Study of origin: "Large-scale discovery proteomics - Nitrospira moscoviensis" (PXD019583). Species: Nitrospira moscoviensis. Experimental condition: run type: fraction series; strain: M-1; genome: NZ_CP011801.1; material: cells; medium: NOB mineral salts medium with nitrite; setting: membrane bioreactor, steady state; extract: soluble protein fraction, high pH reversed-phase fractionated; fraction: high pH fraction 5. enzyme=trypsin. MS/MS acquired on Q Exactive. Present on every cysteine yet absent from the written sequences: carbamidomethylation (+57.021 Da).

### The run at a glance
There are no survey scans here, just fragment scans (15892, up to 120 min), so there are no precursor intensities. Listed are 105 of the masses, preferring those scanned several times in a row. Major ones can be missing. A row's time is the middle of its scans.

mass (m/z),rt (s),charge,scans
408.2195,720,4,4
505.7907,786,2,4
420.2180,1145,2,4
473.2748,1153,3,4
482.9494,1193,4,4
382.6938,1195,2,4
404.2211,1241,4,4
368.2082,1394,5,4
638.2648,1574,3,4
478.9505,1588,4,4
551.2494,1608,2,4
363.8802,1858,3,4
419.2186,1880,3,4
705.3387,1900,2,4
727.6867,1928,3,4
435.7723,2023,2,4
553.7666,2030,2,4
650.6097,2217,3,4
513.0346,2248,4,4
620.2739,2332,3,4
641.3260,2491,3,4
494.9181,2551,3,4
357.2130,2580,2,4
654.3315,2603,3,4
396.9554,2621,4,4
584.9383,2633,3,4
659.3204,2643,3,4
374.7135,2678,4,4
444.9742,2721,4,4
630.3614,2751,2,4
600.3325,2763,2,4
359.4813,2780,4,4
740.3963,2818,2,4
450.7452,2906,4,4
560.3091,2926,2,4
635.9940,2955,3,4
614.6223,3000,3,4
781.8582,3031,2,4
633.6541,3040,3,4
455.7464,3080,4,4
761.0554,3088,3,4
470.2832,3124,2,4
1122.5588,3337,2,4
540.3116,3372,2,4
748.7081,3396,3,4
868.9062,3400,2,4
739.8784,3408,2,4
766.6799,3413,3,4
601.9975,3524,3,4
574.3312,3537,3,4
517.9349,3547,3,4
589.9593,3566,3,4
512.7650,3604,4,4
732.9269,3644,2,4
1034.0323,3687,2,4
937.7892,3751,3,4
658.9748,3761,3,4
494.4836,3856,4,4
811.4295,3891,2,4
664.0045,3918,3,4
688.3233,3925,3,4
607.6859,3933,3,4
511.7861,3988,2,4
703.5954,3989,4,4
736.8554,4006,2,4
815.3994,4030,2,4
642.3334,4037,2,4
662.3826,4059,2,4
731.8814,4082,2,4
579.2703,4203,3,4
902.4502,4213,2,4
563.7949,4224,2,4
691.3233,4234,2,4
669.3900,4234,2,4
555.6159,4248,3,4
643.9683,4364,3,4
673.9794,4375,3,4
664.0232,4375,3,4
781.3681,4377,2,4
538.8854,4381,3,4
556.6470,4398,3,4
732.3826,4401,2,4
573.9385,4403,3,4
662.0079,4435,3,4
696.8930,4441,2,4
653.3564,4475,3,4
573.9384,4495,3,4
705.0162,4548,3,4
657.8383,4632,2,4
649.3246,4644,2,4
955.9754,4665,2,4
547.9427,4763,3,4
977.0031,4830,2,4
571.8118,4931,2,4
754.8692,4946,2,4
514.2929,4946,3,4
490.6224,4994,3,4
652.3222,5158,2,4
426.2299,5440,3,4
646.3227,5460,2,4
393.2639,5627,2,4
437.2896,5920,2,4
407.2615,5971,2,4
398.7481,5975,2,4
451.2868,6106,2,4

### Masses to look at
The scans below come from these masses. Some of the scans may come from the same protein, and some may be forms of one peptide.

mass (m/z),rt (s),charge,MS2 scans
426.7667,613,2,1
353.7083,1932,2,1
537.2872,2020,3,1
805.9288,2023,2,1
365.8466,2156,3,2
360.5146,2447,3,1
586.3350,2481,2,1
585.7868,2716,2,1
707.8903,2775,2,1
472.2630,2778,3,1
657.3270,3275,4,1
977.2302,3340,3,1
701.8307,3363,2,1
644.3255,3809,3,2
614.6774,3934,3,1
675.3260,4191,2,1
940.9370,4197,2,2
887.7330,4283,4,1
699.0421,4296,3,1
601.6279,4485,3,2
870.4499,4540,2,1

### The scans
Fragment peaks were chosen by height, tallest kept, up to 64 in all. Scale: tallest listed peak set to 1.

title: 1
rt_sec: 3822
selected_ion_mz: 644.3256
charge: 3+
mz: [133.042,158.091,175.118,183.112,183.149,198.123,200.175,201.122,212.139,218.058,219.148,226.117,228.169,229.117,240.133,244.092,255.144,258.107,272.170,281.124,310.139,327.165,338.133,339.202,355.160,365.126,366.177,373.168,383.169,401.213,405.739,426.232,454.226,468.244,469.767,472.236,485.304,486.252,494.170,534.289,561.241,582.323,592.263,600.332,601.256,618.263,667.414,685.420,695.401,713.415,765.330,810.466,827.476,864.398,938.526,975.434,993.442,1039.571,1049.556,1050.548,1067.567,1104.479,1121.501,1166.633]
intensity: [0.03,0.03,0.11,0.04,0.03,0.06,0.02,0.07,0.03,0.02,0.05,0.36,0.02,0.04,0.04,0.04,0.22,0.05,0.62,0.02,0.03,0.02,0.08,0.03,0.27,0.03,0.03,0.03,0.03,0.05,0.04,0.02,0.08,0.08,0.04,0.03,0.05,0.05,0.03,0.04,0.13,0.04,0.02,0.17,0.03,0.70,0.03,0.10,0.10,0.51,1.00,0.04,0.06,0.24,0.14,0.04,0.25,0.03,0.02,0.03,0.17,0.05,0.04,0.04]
Shortlist:
1. KVGTVDLPQEVFGCEPR (99%)
Peaks accounted for:
ion	m/z
C(cam) immonium	133.042
y1-NH3	158.091
y1	175.118
int. TV-H2O	183.112
int. PQ-CO	198.123
a2	200.175
int. TV	201.122
int. GC	218.058
int. PQ	226.117
b2	228.169
int. DL	229.117
y2-NH3	255.144
int. QE	258.107
y2	272.170
y4++	281.124
int. LPQ	339.202
int. PQE	355.160
int. FGC	365.126
int. GTVD	373.168
y6++	383.169
y3	401.213
b8++	405.739
int. DLPQ	454.226
int. LPQE	468.244
b9++	469.767
b5	485.304
int. FGCE	494.170
b10++	534.289
y4	561.241
b6-H2O	582.323
b6	600.332
y5	618.263
a7	685.420
b7-H2O	695.401
b7	713.415
y6	765.330
b8	810.466
y7	864.398
b9	938.526
y8-H2O	975.434
y8	993.442
a10	1039.571
b10-H2O	1049.556
b10-NH3	1050.548
b10	1067.567
y9-NH3	1104.479
y9	1121.501
b11	1166.633

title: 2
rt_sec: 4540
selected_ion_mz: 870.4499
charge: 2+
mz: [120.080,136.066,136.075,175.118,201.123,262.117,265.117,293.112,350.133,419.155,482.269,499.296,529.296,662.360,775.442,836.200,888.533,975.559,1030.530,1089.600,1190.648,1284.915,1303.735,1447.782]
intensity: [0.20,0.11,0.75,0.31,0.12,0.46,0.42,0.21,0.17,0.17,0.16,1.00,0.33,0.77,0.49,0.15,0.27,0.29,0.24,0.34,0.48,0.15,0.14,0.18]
Shortlist:
1. YEGSLTNSLIYPLNR (99%)
Peaks accounted for:
ion	m/z
Y immonium	136.075
y1	175.118
int. SL	201.123
a2	265.117
b2	293.112
b3	350.133
b4-H2O	419.155
y4-NH3	482.269
y4	499.296
y5	662.360
y6	775.442
y7	888.533
y8	975.559
y9	1089.600
y10	1190.648
y11	1303.735
y13	1447.782

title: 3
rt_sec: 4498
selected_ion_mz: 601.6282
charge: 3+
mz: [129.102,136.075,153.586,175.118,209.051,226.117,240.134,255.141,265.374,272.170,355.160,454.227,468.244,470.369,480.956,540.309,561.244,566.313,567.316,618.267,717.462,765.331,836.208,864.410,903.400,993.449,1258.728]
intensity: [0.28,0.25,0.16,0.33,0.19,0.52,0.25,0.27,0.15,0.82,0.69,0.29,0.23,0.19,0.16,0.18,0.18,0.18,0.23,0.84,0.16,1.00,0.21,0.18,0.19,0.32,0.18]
Compared with scan 1, the neutral mass is about 128.09 Da lighter. Shared peaks include that scan's y1, y2, y4, y5, y6, y7 and y8.
Shortlist:
1. VGTVDLPQEVFGCEPR (90%)
Peaks accounted for:
ion	m/z
a2	129.102
y1	175.118
int. PQ	226.117
b3-H2O	240.134
y2-NH3	255.141
y2	272.170
int. PQE	355.160
b5-H2O	454.227
int. LPQE	468.244
y4	561.244
b6-H2O	567.316
y5	618.267
y6	765.331
y7	864.410
y8	993.449

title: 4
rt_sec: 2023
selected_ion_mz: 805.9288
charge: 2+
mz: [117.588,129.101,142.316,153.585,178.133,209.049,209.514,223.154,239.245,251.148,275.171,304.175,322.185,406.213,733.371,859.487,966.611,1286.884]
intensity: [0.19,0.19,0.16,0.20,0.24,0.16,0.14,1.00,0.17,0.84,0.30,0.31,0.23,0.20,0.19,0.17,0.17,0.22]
Shortlist:
1. HIALANKEPMVMAGK selected as M+1 (90%)
Peaks accounted for:
ion	m/z
y1-H2O	129.101
a2	223.154
b2	251.148
y3	275.171
b3-H2O	304.175
b3	322.185
y4	406.213
y7	733.371
b8-H2O	859.487

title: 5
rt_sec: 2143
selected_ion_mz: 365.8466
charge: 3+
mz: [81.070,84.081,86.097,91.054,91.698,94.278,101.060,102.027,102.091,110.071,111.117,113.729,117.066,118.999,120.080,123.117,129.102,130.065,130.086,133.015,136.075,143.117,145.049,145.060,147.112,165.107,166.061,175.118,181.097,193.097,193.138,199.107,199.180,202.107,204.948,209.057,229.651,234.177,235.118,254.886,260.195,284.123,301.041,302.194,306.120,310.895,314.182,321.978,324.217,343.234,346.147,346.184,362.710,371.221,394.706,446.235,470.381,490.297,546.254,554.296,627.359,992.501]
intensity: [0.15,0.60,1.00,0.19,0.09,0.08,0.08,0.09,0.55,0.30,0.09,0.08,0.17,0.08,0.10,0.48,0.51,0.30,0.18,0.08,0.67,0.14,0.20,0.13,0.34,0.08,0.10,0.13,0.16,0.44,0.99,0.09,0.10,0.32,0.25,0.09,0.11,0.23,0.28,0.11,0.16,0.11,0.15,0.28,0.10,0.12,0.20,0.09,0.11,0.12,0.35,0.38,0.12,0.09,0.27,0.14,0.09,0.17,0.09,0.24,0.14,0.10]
Shortlist:
1. SGYPHFM[+15.9949]LK (99%)
Peaks accounted for:
ion	m/z
K-NH3 immonium	84.081
L/I immonium	86.097
H immonium	110.071
a2	117.066
F immonium	120.080
y1-H2O	129.102
y1-NH3	130.086
Y immonium	136.075
b2	145.060
y1	147.112
y2	260.195
y5-CH4SO++	314.182
y3-CH4SO	343.234
y5++	346.184
y6-CH4SO++	362.710
y6++	394.706
y4-CH4SO	490.297
y4	554.296
y5-CH4SO	627.359

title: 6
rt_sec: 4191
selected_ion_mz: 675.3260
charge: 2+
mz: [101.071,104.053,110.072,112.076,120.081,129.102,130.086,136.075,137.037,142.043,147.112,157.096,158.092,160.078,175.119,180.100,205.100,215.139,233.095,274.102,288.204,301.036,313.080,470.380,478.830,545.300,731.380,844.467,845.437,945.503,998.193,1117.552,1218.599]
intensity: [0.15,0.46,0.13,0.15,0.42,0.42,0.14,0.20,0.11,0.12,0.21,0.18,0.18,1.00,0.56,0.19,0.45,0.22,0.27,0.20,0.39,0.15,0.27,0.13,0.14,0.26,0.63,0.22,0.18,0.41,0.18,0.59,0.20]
Shortlist:
1. MTGDTLWQEIR (99%)
Peaks accounted for:
ion	m/z
Q immonium	101.071
M immonium	104.053
y1-NH3	158.092
y1	175.119
a2	205.100
int. TL	215.139
b2	233.095
int. TGD	274.102
y2	288.204
y4	545.300
y5	731.380
y6	844.467
y7	945.503
y9	1117.552
y10	1218.599

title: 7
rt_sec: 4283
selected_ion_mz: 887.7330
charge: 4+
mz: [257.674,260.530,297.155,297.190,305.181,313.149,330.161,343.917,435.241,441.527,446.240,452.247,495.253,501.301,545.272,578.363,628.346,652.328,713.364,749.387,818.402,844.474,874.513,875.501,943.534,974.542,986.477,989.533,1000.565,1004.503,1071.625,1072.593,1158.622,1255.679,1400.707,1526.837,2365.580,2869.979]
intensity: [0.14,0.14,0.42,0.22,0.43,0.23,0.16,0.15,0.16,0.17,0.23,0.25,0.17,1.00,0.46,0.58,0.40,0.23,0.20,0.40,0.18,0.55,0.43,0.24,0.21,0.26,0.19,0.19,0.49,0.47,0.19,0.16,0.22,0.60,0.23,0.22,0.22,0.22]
Shortlist: no confident match

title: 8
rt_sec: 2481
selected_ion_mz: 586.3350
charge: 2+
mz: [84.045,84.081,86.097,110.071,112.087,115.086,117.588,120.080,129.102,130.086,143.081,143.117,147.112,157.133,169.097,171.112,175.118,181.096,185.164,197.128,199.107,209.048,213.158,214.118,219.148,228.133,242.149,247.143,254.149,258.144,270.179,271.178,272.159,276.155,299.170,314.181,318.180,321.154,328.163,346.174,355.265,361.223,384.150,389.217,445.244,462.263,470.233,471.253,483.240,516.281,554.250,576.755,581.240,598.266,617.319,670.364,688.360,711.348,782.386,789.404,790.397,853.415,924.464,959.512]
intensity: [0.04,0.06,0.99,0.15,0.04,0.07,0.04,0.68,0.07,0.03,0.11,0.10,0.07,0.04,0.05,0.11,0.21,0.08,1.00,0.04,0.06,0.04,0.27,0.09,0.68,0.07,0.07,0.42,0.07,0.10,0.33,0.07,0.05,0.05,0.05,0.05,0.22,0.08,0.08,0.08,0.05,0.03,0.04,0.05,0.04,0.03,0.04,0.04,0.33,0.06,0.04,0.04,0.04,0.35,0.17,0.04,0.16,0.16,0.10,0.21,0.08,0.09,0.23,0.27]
Shortlist:
1. VIGLTAGGNIEK (99%)
Peaks accounted for:
ion	m/z
E-H2O immonium	84.045
K-NH3 immonium	84.081
L/I immonium	86.097
y1-H2O	129.102
y1-NH3	130.086
y1	147.112
a2	185.164
b2	213.158
int. GLT-H2O	254.149
y2-H2O	258.144
b3	270.179
int. GLT	272.159
y2	276.155
y10-H2O++	471.253
y6	617.319
y7	688.360
y8	789.404
y10	959.512

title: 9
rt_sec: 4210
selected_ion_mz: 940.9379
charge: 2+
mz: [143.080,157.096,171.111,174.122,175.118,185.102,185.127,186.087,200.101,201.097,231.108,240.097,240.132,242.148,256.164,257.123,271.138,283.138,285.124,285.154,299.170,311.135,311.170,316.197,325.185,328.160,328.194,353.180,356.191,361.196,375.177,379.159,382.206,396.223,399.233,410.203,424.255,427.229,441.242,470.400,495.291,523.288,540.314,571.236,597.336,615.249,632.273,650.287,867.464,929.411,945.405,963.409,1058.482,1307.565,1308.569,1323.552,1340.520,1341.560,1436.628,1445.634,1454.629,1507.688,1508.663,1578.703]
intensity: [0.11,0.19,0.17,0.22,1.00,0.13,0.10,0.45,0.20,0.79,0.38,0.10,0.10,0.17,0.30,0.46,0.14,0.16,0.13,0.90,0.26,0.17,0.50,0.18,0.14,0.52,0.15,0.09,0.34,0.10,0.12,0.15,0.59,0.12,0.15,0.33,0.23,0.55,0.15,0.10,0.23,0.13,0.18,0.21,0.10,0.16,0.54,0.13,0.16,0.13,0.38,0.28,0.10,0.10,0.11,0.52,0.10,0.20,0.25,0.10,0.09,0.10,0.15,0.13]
Shortlist: unknown

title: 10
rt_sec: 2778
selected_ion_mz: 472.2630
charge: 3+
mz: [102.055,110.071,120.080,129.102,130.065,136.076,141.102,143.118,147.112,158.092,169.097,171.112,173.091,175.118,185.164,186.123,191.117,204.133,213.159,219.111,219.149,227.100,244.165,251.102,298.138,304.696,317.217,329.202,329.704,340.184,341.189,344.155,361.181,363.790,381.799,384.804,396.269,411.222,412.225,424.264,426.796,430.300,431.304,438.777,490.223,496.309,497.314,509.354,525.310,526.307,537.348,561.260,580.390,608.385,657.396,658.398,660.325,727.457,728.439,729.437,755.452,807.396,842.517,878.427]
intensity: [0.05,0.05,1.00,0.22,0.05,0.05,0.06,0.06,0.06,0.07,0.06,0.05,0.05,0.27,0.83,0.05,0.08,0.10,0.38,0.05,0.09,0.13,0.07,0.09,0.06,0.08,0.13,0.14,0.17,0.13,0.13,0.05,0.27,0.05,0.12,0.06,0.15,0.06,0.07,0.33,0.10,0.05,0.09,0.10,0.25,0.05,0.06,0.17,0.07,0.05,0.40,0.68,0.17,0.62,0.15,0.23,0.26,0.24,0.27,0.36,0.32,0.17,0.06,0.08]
Shortlist:
1. RAPVIAFVAEGER (99%)
Peaks accounted for:
ion	m/z
E immonium	102.055
F immonium	120.080
int. AP-CO	141.102
int. VA-CO	143.118
y1-NH3	158.092
int. AP	169.097
int. VA	171.112
y1	175.118
int. VI-CO	185.164
int. AF-CO	191.117
int. VI	213.159
int. AF	219.111
b6++	304.696
y3-NH3	344.155
y3	361.181
a4	396.269
b4	424.264
y4	490.223
a5	509.354
b5	537.348
y5	561.260
a6	580.390
b6	608.385
y6	660.325
a7	727.457
b7	755.452
y7	807.396
y8	878.427

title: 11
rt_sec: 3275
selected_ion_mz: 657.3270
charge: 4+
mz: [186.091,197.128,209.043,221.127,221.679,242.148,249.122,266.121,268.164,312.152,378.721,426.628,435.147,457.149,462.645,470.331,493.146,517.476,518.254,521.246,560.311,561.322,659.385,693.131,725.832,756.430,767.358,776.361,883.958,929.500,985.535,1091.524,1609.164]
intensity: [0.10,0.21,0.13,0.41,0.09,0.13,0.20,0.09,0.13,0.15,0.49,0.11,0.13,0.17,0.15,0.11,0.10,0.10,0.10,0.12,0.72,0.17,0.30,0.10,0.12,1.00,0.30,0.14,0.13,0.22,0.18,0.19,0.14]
Shortlist:
1. FTPVN[+0.9840]GQDHRLPYDGTAPVGTQVR (85%)
2. none of these (15%)
Peaks accounted for:
ion	m/z
int. PV	197.128
a2	221.127
b2	249.122
int. APV	268.164
int. PVN[+0.9840]	312.152
y7++	378.721
y5	560.311
y6	659.385
y7	756.430
y16++	883.958
y10	985.535
y20++	1091.524

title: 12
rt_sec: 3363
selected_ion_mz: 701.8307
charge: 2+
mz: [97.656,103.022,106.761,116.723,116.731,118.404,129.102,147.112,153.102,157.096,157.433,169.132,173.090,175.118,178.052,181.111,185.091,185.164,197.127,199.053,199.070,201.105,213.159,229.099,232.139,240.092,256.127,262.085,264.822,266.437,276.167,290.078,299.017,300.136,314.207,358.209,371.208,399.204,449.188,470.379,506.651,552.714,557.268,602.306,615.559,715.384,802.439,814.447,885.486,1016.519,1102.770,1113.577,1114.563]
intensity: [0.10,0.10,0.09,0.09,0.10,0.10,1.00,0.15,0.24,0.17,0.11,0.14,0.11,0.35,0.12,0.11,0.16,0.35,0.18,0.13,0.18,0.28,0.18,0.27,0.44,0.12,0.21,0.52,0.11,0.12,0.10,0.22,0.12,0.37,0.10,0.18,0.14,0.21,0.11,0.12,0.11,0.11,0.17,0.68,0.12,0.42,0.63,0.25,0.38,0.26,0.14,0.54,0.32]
Shortlist:
1. CEPMAVLPMAQR (99%)
Peaks accounted for:
ion	m/z
y1	175.118
a2	262.085
b2	290.078
int. PMA	300.136
int. PMAV	399.204
y5	602.306
y6	715.384
y7	814.447
y8	885.486
y9	1016.519
y10	1113.577

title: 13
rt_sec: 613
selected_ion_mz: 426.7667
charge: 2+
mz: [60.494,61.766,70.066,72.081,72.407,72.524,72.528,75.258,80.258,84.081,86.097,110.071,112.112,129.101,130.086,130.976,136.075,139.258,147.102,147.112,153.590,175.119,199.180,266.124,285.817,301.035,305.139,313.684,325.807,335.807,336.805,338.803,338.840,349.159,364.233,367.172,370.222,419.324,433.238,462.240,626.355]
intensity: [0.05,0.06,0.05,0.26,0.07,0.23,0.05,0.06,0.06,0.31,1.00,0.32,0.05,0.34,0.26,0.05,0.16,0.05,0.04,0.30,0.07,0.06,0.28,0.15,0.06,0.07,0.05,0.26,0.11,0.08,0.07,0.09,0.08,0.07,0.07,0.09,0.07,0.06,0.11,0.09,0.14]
Shortlist:
1. LLHQTIK (90%)
Peaks accounted for:
ion	m/z
K-NH3 immonium	84.081
L/I immonium	86.097
H immonium	110.071
y1-H2O	129.101
y1-NH3	130.086
y1	147.112
a2	199.180
int. HQ	266.124
y5++	313.684
int. HQT-H2O	349.159
b3	364.233
int. HQT	367.172
y6++	370.222
y5	626.355

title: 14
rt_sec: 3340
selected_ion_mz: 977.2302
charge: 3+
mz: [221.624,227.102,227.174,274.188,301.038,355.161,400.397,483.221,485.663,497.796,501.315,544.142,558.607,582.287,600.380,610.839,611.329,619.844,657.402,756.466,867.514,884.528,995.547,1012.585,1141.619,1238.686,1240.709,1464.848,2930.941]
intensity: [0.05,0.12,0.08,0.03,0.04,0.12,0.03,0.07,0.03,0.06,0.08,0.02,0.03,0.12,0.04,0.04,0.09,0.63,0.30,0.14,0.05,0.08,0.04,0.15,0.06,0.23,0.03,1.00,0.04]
Shortlist: unknown

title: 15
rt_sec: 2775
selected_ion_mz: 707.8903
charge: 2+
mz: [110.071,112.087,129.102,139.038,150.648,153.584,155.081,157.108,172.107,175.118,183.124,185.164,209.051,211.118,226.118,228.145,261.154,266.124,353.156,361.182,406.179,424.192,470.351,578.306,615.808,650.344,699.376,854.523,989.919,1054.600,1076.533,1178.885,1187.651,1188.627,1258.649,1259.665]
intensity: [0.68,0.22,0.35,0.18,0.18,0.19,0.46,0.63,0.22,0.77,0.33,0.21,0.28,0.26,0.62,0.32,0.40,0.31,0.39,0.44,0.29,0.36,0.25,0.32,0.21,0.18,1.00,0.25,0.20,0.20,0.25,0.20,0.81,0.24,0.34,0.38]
Shortlist:
1. RAPVIAFVAEGER (90%)
Peaks accounted for:
ion	m/z
R-NH3 immonium	112.087
y1-H2O	157.108
y1	175.118
b2-NH3	211.118
b2	228.145
y3	361.182
p-NH3++	699.376
b8	854.523
b10	1054.600
y11	1187.651

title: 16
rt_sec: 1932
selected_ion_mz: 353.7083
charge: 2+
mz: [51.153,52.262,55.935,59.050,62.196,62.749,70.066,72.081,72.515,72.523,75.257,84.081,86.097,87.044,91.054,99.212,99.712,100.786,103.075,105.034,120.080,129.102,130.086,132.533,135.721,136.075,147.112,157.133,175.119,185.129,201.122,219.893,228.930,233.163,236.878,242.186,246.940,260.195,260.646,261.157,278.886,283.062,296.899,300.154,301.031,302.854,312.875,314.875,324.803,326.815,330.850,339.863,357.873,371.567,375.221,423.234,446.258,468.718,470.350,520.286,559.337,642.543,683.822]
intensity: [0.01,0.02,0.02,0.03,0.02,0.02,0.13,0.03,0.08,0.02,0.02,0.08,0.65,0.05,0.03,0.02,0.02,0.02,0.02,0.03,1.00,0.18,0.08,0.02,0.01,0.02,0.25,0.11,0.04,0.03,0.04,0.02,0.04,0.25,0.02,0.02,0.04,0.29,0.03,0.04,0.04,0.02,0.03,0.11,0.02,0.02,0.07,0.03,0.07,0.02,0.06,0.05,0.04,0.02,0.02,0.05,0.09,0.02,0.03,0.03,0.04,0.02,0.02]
Shortlist: not identified

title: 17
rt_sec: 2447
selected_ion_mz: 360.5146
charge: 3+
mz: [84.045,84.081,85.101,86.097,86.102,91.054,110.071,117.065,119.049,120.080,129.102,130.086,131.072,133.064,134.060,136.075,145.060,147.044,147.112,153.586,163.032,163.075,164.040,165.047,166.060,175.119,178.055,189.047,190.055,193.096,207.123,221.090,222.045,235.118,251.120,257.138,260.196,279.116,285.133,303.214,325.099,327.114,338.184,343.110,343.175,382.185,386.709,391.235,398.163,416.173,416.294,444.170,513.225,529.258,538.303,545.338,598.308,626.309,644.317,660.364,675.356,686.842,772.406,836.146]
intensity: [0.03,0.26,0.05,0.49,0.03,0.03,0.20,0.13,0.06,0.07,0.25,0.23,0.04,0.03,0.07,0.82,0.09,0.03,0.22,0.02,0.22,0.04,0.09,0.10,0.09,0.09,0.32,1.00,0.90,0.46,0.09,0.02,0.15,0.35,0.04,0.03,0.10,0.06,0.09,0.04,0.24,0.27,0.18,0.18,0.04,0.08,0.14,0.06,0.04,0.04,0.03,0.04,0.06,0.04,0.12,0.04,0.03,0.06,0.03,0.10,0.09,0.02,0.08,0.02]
Compared with scan 5, the neutral mass is about 16.00 Da lighter. Recurring here: that scan's b2, y1 and y2. Moved by the same mass, divided by the ion's charge: scan 5's y4 to 538.303, y5++ to 338.184, y6++ to 386.709.
Shortlist:
1. SGYPHFMLK (99%)
Peaks accounted for:
ion	m/z
K-NH3 immonium	84.081
L/I immonium	86.097
H immonium	110.071
a2	117.065
F immonium	120.080
y1-H2O	129.102
y1-NH3	130.086
Y immonium	136.075
b2	145.060
y1	147.112
y2	260.196
y5++	338.184
int. PHF	382.185
y6++	386.709
y3	391.235
int. HFM	416.173
int. PHFM	513.225
int. HFML	529.258
y4	538.303
int. PHFML	626.309
y5	675.356
y6	772.406

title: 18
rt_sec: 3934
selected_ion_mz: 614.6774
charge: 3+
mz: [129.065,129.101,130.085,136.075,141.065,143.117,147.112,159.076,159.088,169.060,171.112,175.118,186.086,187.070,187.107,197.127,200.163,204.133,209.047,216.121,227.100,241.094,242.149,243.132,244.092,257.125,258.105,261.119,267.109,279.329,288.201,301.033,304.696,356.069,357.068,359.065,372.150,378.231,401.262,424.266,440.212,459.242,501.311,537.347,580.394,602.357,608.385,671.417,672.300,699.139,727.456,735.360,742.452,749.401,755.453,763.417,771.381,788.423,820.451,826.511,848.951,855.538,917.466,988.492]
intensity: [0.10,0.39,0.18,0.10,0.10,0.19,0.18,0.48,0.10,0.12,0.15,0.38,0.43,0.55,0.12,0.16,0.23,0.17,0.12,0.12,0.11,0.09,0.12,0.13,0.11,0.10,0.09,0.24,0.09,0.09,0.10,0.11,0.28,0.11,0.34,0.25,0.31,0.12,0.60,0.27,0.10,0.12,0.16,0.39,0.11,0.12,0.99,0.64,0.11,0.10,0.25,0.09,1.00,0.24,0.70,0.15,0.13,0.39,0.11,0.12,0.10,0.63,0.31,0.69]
Relative to scan 10, the neutral mass is about 427.24 Da heavier. Recurring here: scan 10's b4, b5, b6, b6++ and b7. Shifted by that mass: scan 10's y1 to 602.357 (y5 here), y3 to 788.423 (y7 here), y4 to 917.466 (y8 here), y5 to 988.492 (y9 here).
Shortlist:
1. RAPVIAFVAEGERELGK (99%)
Peaks accounted for:
ion	m/z
y1-H2O	129.101
y1-NH3	130.085
y1	147.112
y2-NH3	187.107
y2	204.133
int. AEG	258.105
b6++	304.696
b7++	378.231
b4	424.266
y8++	459.242
b5	537.347
a6	580.394
y5	602.357
b6	608.385
a7	727.456
b7	755.453
y7	788.423
y8	917.466
y9	988.492

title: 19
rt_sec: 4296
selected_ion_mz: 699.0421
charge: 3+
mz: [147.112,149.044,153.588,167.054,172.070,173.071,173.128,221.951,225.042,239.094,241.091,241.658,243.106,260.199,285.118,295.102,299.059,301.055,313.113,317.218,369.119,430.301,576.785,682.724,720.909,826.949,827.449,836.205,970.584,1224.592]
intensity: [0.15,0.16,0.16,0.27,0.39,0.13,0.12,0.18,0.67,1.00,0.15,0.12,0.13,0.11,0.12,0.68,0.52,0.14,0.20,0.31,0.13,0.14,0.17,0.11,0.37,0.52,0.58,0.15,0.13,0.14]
Shortlist:
1. GNASLPDGLREQVEAGAIGLK (90%)
Peaks accounted for:
ion	m/z
y1	147.112
b2	172.070
b3	243.106
y2	260.199
b4-NH3	313.113
y3	317.218
y4	430.301
y14++	720.909
y16++	826.949
y16++ iso1	827.449

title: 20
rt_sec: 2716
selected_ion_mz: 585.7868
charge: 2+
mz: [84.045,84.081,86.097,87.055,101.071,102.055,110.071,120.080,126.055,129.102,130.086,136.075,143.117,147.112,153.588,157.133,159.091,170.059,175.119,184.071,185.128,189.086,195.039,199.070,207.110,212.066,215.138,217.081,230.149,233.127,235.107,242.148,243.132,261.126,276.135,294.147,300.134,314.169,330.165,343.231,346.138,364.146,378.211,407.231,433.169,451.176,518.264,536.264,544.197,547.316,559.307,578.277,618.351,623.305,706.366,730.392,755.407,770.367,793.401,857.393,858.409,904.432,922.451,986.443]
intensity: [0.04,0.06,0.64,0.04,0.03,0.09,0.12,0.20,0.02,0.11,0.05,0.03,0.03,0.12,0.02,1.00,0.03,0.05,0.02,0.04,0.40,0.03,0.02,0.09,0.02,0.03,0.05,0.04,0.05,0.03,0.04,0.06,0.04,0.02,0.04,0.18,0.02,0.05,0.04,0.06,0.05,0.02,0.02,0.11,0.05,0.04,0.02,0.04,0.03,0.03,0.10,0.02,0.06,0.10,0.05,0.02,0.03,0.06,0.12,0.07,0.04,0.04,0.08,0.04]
Shortlist:
1. ALESFSEIM[+15.9949]K (99%)
Peaks accounted for:
ion	m/z
E-H2O immonium	84.045
K-NH3 immonium	84.081
L/I immonium	86.097
E immonium	102.055
F immonium	120.080
y1-H2O	129.102
y1-NH3	130.086
y1	147.112
a2	157.133
b2	185.128
int. ES-CO	189.086
int. ES-H2O	199.070
int. SF-CO	207.110
int. LE-CO	215.138
int. ES	217.081
y2-CH4SO	230.149
int. SF	235.107
int. LE	243.132
int. IM[+15.9949]	261.126
y2-H2O	276.135
y2	294.147
b3	314.169
int. LES	330.165
y3-CH4SO	343.231
int. ESF-H2O	346.138
int. ESF	364.146
y3	407.231
y4-H2O	518.264
y5-CH4SO	559.307
y5	623.305
y6	770.367
y7-CH4SO	793.401
y8-CH4SO	922.451
y8	986.443

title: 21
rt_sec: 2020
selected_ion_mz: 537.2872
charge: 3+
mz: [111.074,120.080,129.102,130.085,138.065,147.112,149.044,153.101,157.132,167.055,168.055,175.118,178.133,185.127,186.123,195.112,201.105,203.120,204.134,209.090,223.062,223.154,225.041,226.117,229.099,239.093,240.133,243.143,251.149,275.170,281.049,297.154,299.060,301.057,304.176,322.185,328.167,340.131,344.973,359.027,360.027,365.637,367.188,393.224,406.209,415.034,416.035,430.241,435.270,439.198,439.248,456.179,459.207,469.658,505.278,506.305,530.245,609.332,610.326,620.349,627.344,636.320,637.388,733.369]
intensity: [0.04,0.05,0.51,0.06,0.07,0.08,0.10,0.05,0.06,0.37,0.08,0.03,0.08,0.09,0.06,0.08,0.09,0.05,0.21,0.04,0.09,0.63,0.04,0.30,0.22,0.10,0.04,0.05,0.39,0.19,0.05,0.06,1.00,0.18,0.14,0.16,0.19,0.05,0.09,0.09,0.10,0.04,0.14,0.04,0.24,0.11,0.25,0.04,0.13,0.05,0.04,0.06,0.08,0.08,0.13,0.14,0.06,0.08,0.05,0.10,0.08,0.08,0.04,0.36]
Shortlist:
1. HIALANKEPMVMAGK (99%)
Peaks accounted for:
ion	m/z
y1-H2O	129.102
y1-NH3	130.085
y1	147.112
y2-H2O	186.123
y2	204.134
a2	223.154
b2	251.149
y3	275.170
b3-H2O	304.176
b3	322.185
int. PMV	328.167
y7++	367.188
y4	406.209
b8-H2O++	430.241
b4	435.270
b8++	439.248
int. PMVM	459.207
y5	505.278
b5	506.305
int. PMVMA	530.245
b6	620.349
y6	636.320
y7	733.369

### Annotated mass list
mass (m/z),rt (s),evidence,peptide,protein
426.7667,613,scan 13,LLHQTIK,leuS
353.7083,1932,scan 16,unknown,-
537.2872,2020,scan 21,HIALANKEPMVMAGK,dxr
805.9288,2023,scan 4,HIALANKEPMVMAGK selected as M+1,dxr
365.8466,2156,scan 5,SGYPHFM[+15.9949]LK,glmS
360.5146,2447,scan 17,SGYPHFMLK,glmS
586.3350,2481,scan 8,VIGLTAGGNIEK,dxr
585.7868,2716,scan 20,ALESFSEIM[+15.9949]K,Uncharacterized protein (A0A0K2GCF0)
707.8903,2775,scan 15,RAPVIAFVAEGER,glmS
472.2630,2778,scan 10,RAPVIAFVAEGER,glmS
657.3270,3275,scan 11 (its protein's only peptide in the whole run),FTPVN[+0.9840]GQDHRLPYDGTAPVGTQVR,"Putative 2,5-diketo-D-gluconic acid reductase (A0A0K2GC65) (rests on one peptide)"
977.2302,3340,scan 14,unknown,-
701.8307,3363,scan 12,CEPMAVLPMAQR,ureC
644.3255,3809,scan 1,KVGTVDLPQEVFGCEPR,rplD
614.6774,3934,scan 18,RAPVIAFVAEGERELGK,glmS
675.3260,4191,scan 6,MTGDTLWQEIR,"Glycosyl transferase, family 2 (A0A0K2GHC9)"
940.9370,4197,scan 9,unknown,-
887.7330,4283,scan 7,unknown,-
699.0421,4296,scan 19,GNASLPDGLREQVEAGAIGLK,ureC
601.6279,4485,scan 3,VGTVDLPQEVFGCEPR,rplD
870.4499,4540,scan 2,YEGSLTNSLIYPLNR,"Glycosyl transferase, family 2 (A0A0K2GHC9)"

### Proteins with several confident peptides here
- Scans 1 and 3: 2 peptides of Large ribosomal subunit protein uL4 (rplD, A0A0K2G9L7). These scans cover residues 13-29 of its 207 residues.
- Scans 2 and 6: 2 peptides of Glycosyl transferase, family 2 (NITMOv2_3872, A0A0K2GHC9). These scans cover residues 1-11 and 168-182 of its 426 residues.
- Scans 4, 8 and 21: 2 peptides of 1-deoxy-D-xylulose 5-phosphate reductoisomerase (dxr, A0A0K2GA35). These scans cover residues 30-41 and 117-131 of its 386 residues.
- Scans 5, 10, 15, 17 and 18: 3 peptides of Glutamine--fructose-6-phosphate aminotransferase [isomerizing] (glmS, A0A0K2GGT3). These scans cover residues 246-254 and 541-557 of its 609 residues.
- Scans 12 and 19: 2 peptides of Urease subunit alpha (ureC, A0A0K2G9Q9). These scans cover residues 200-220 and 560-571 of its 575 residues.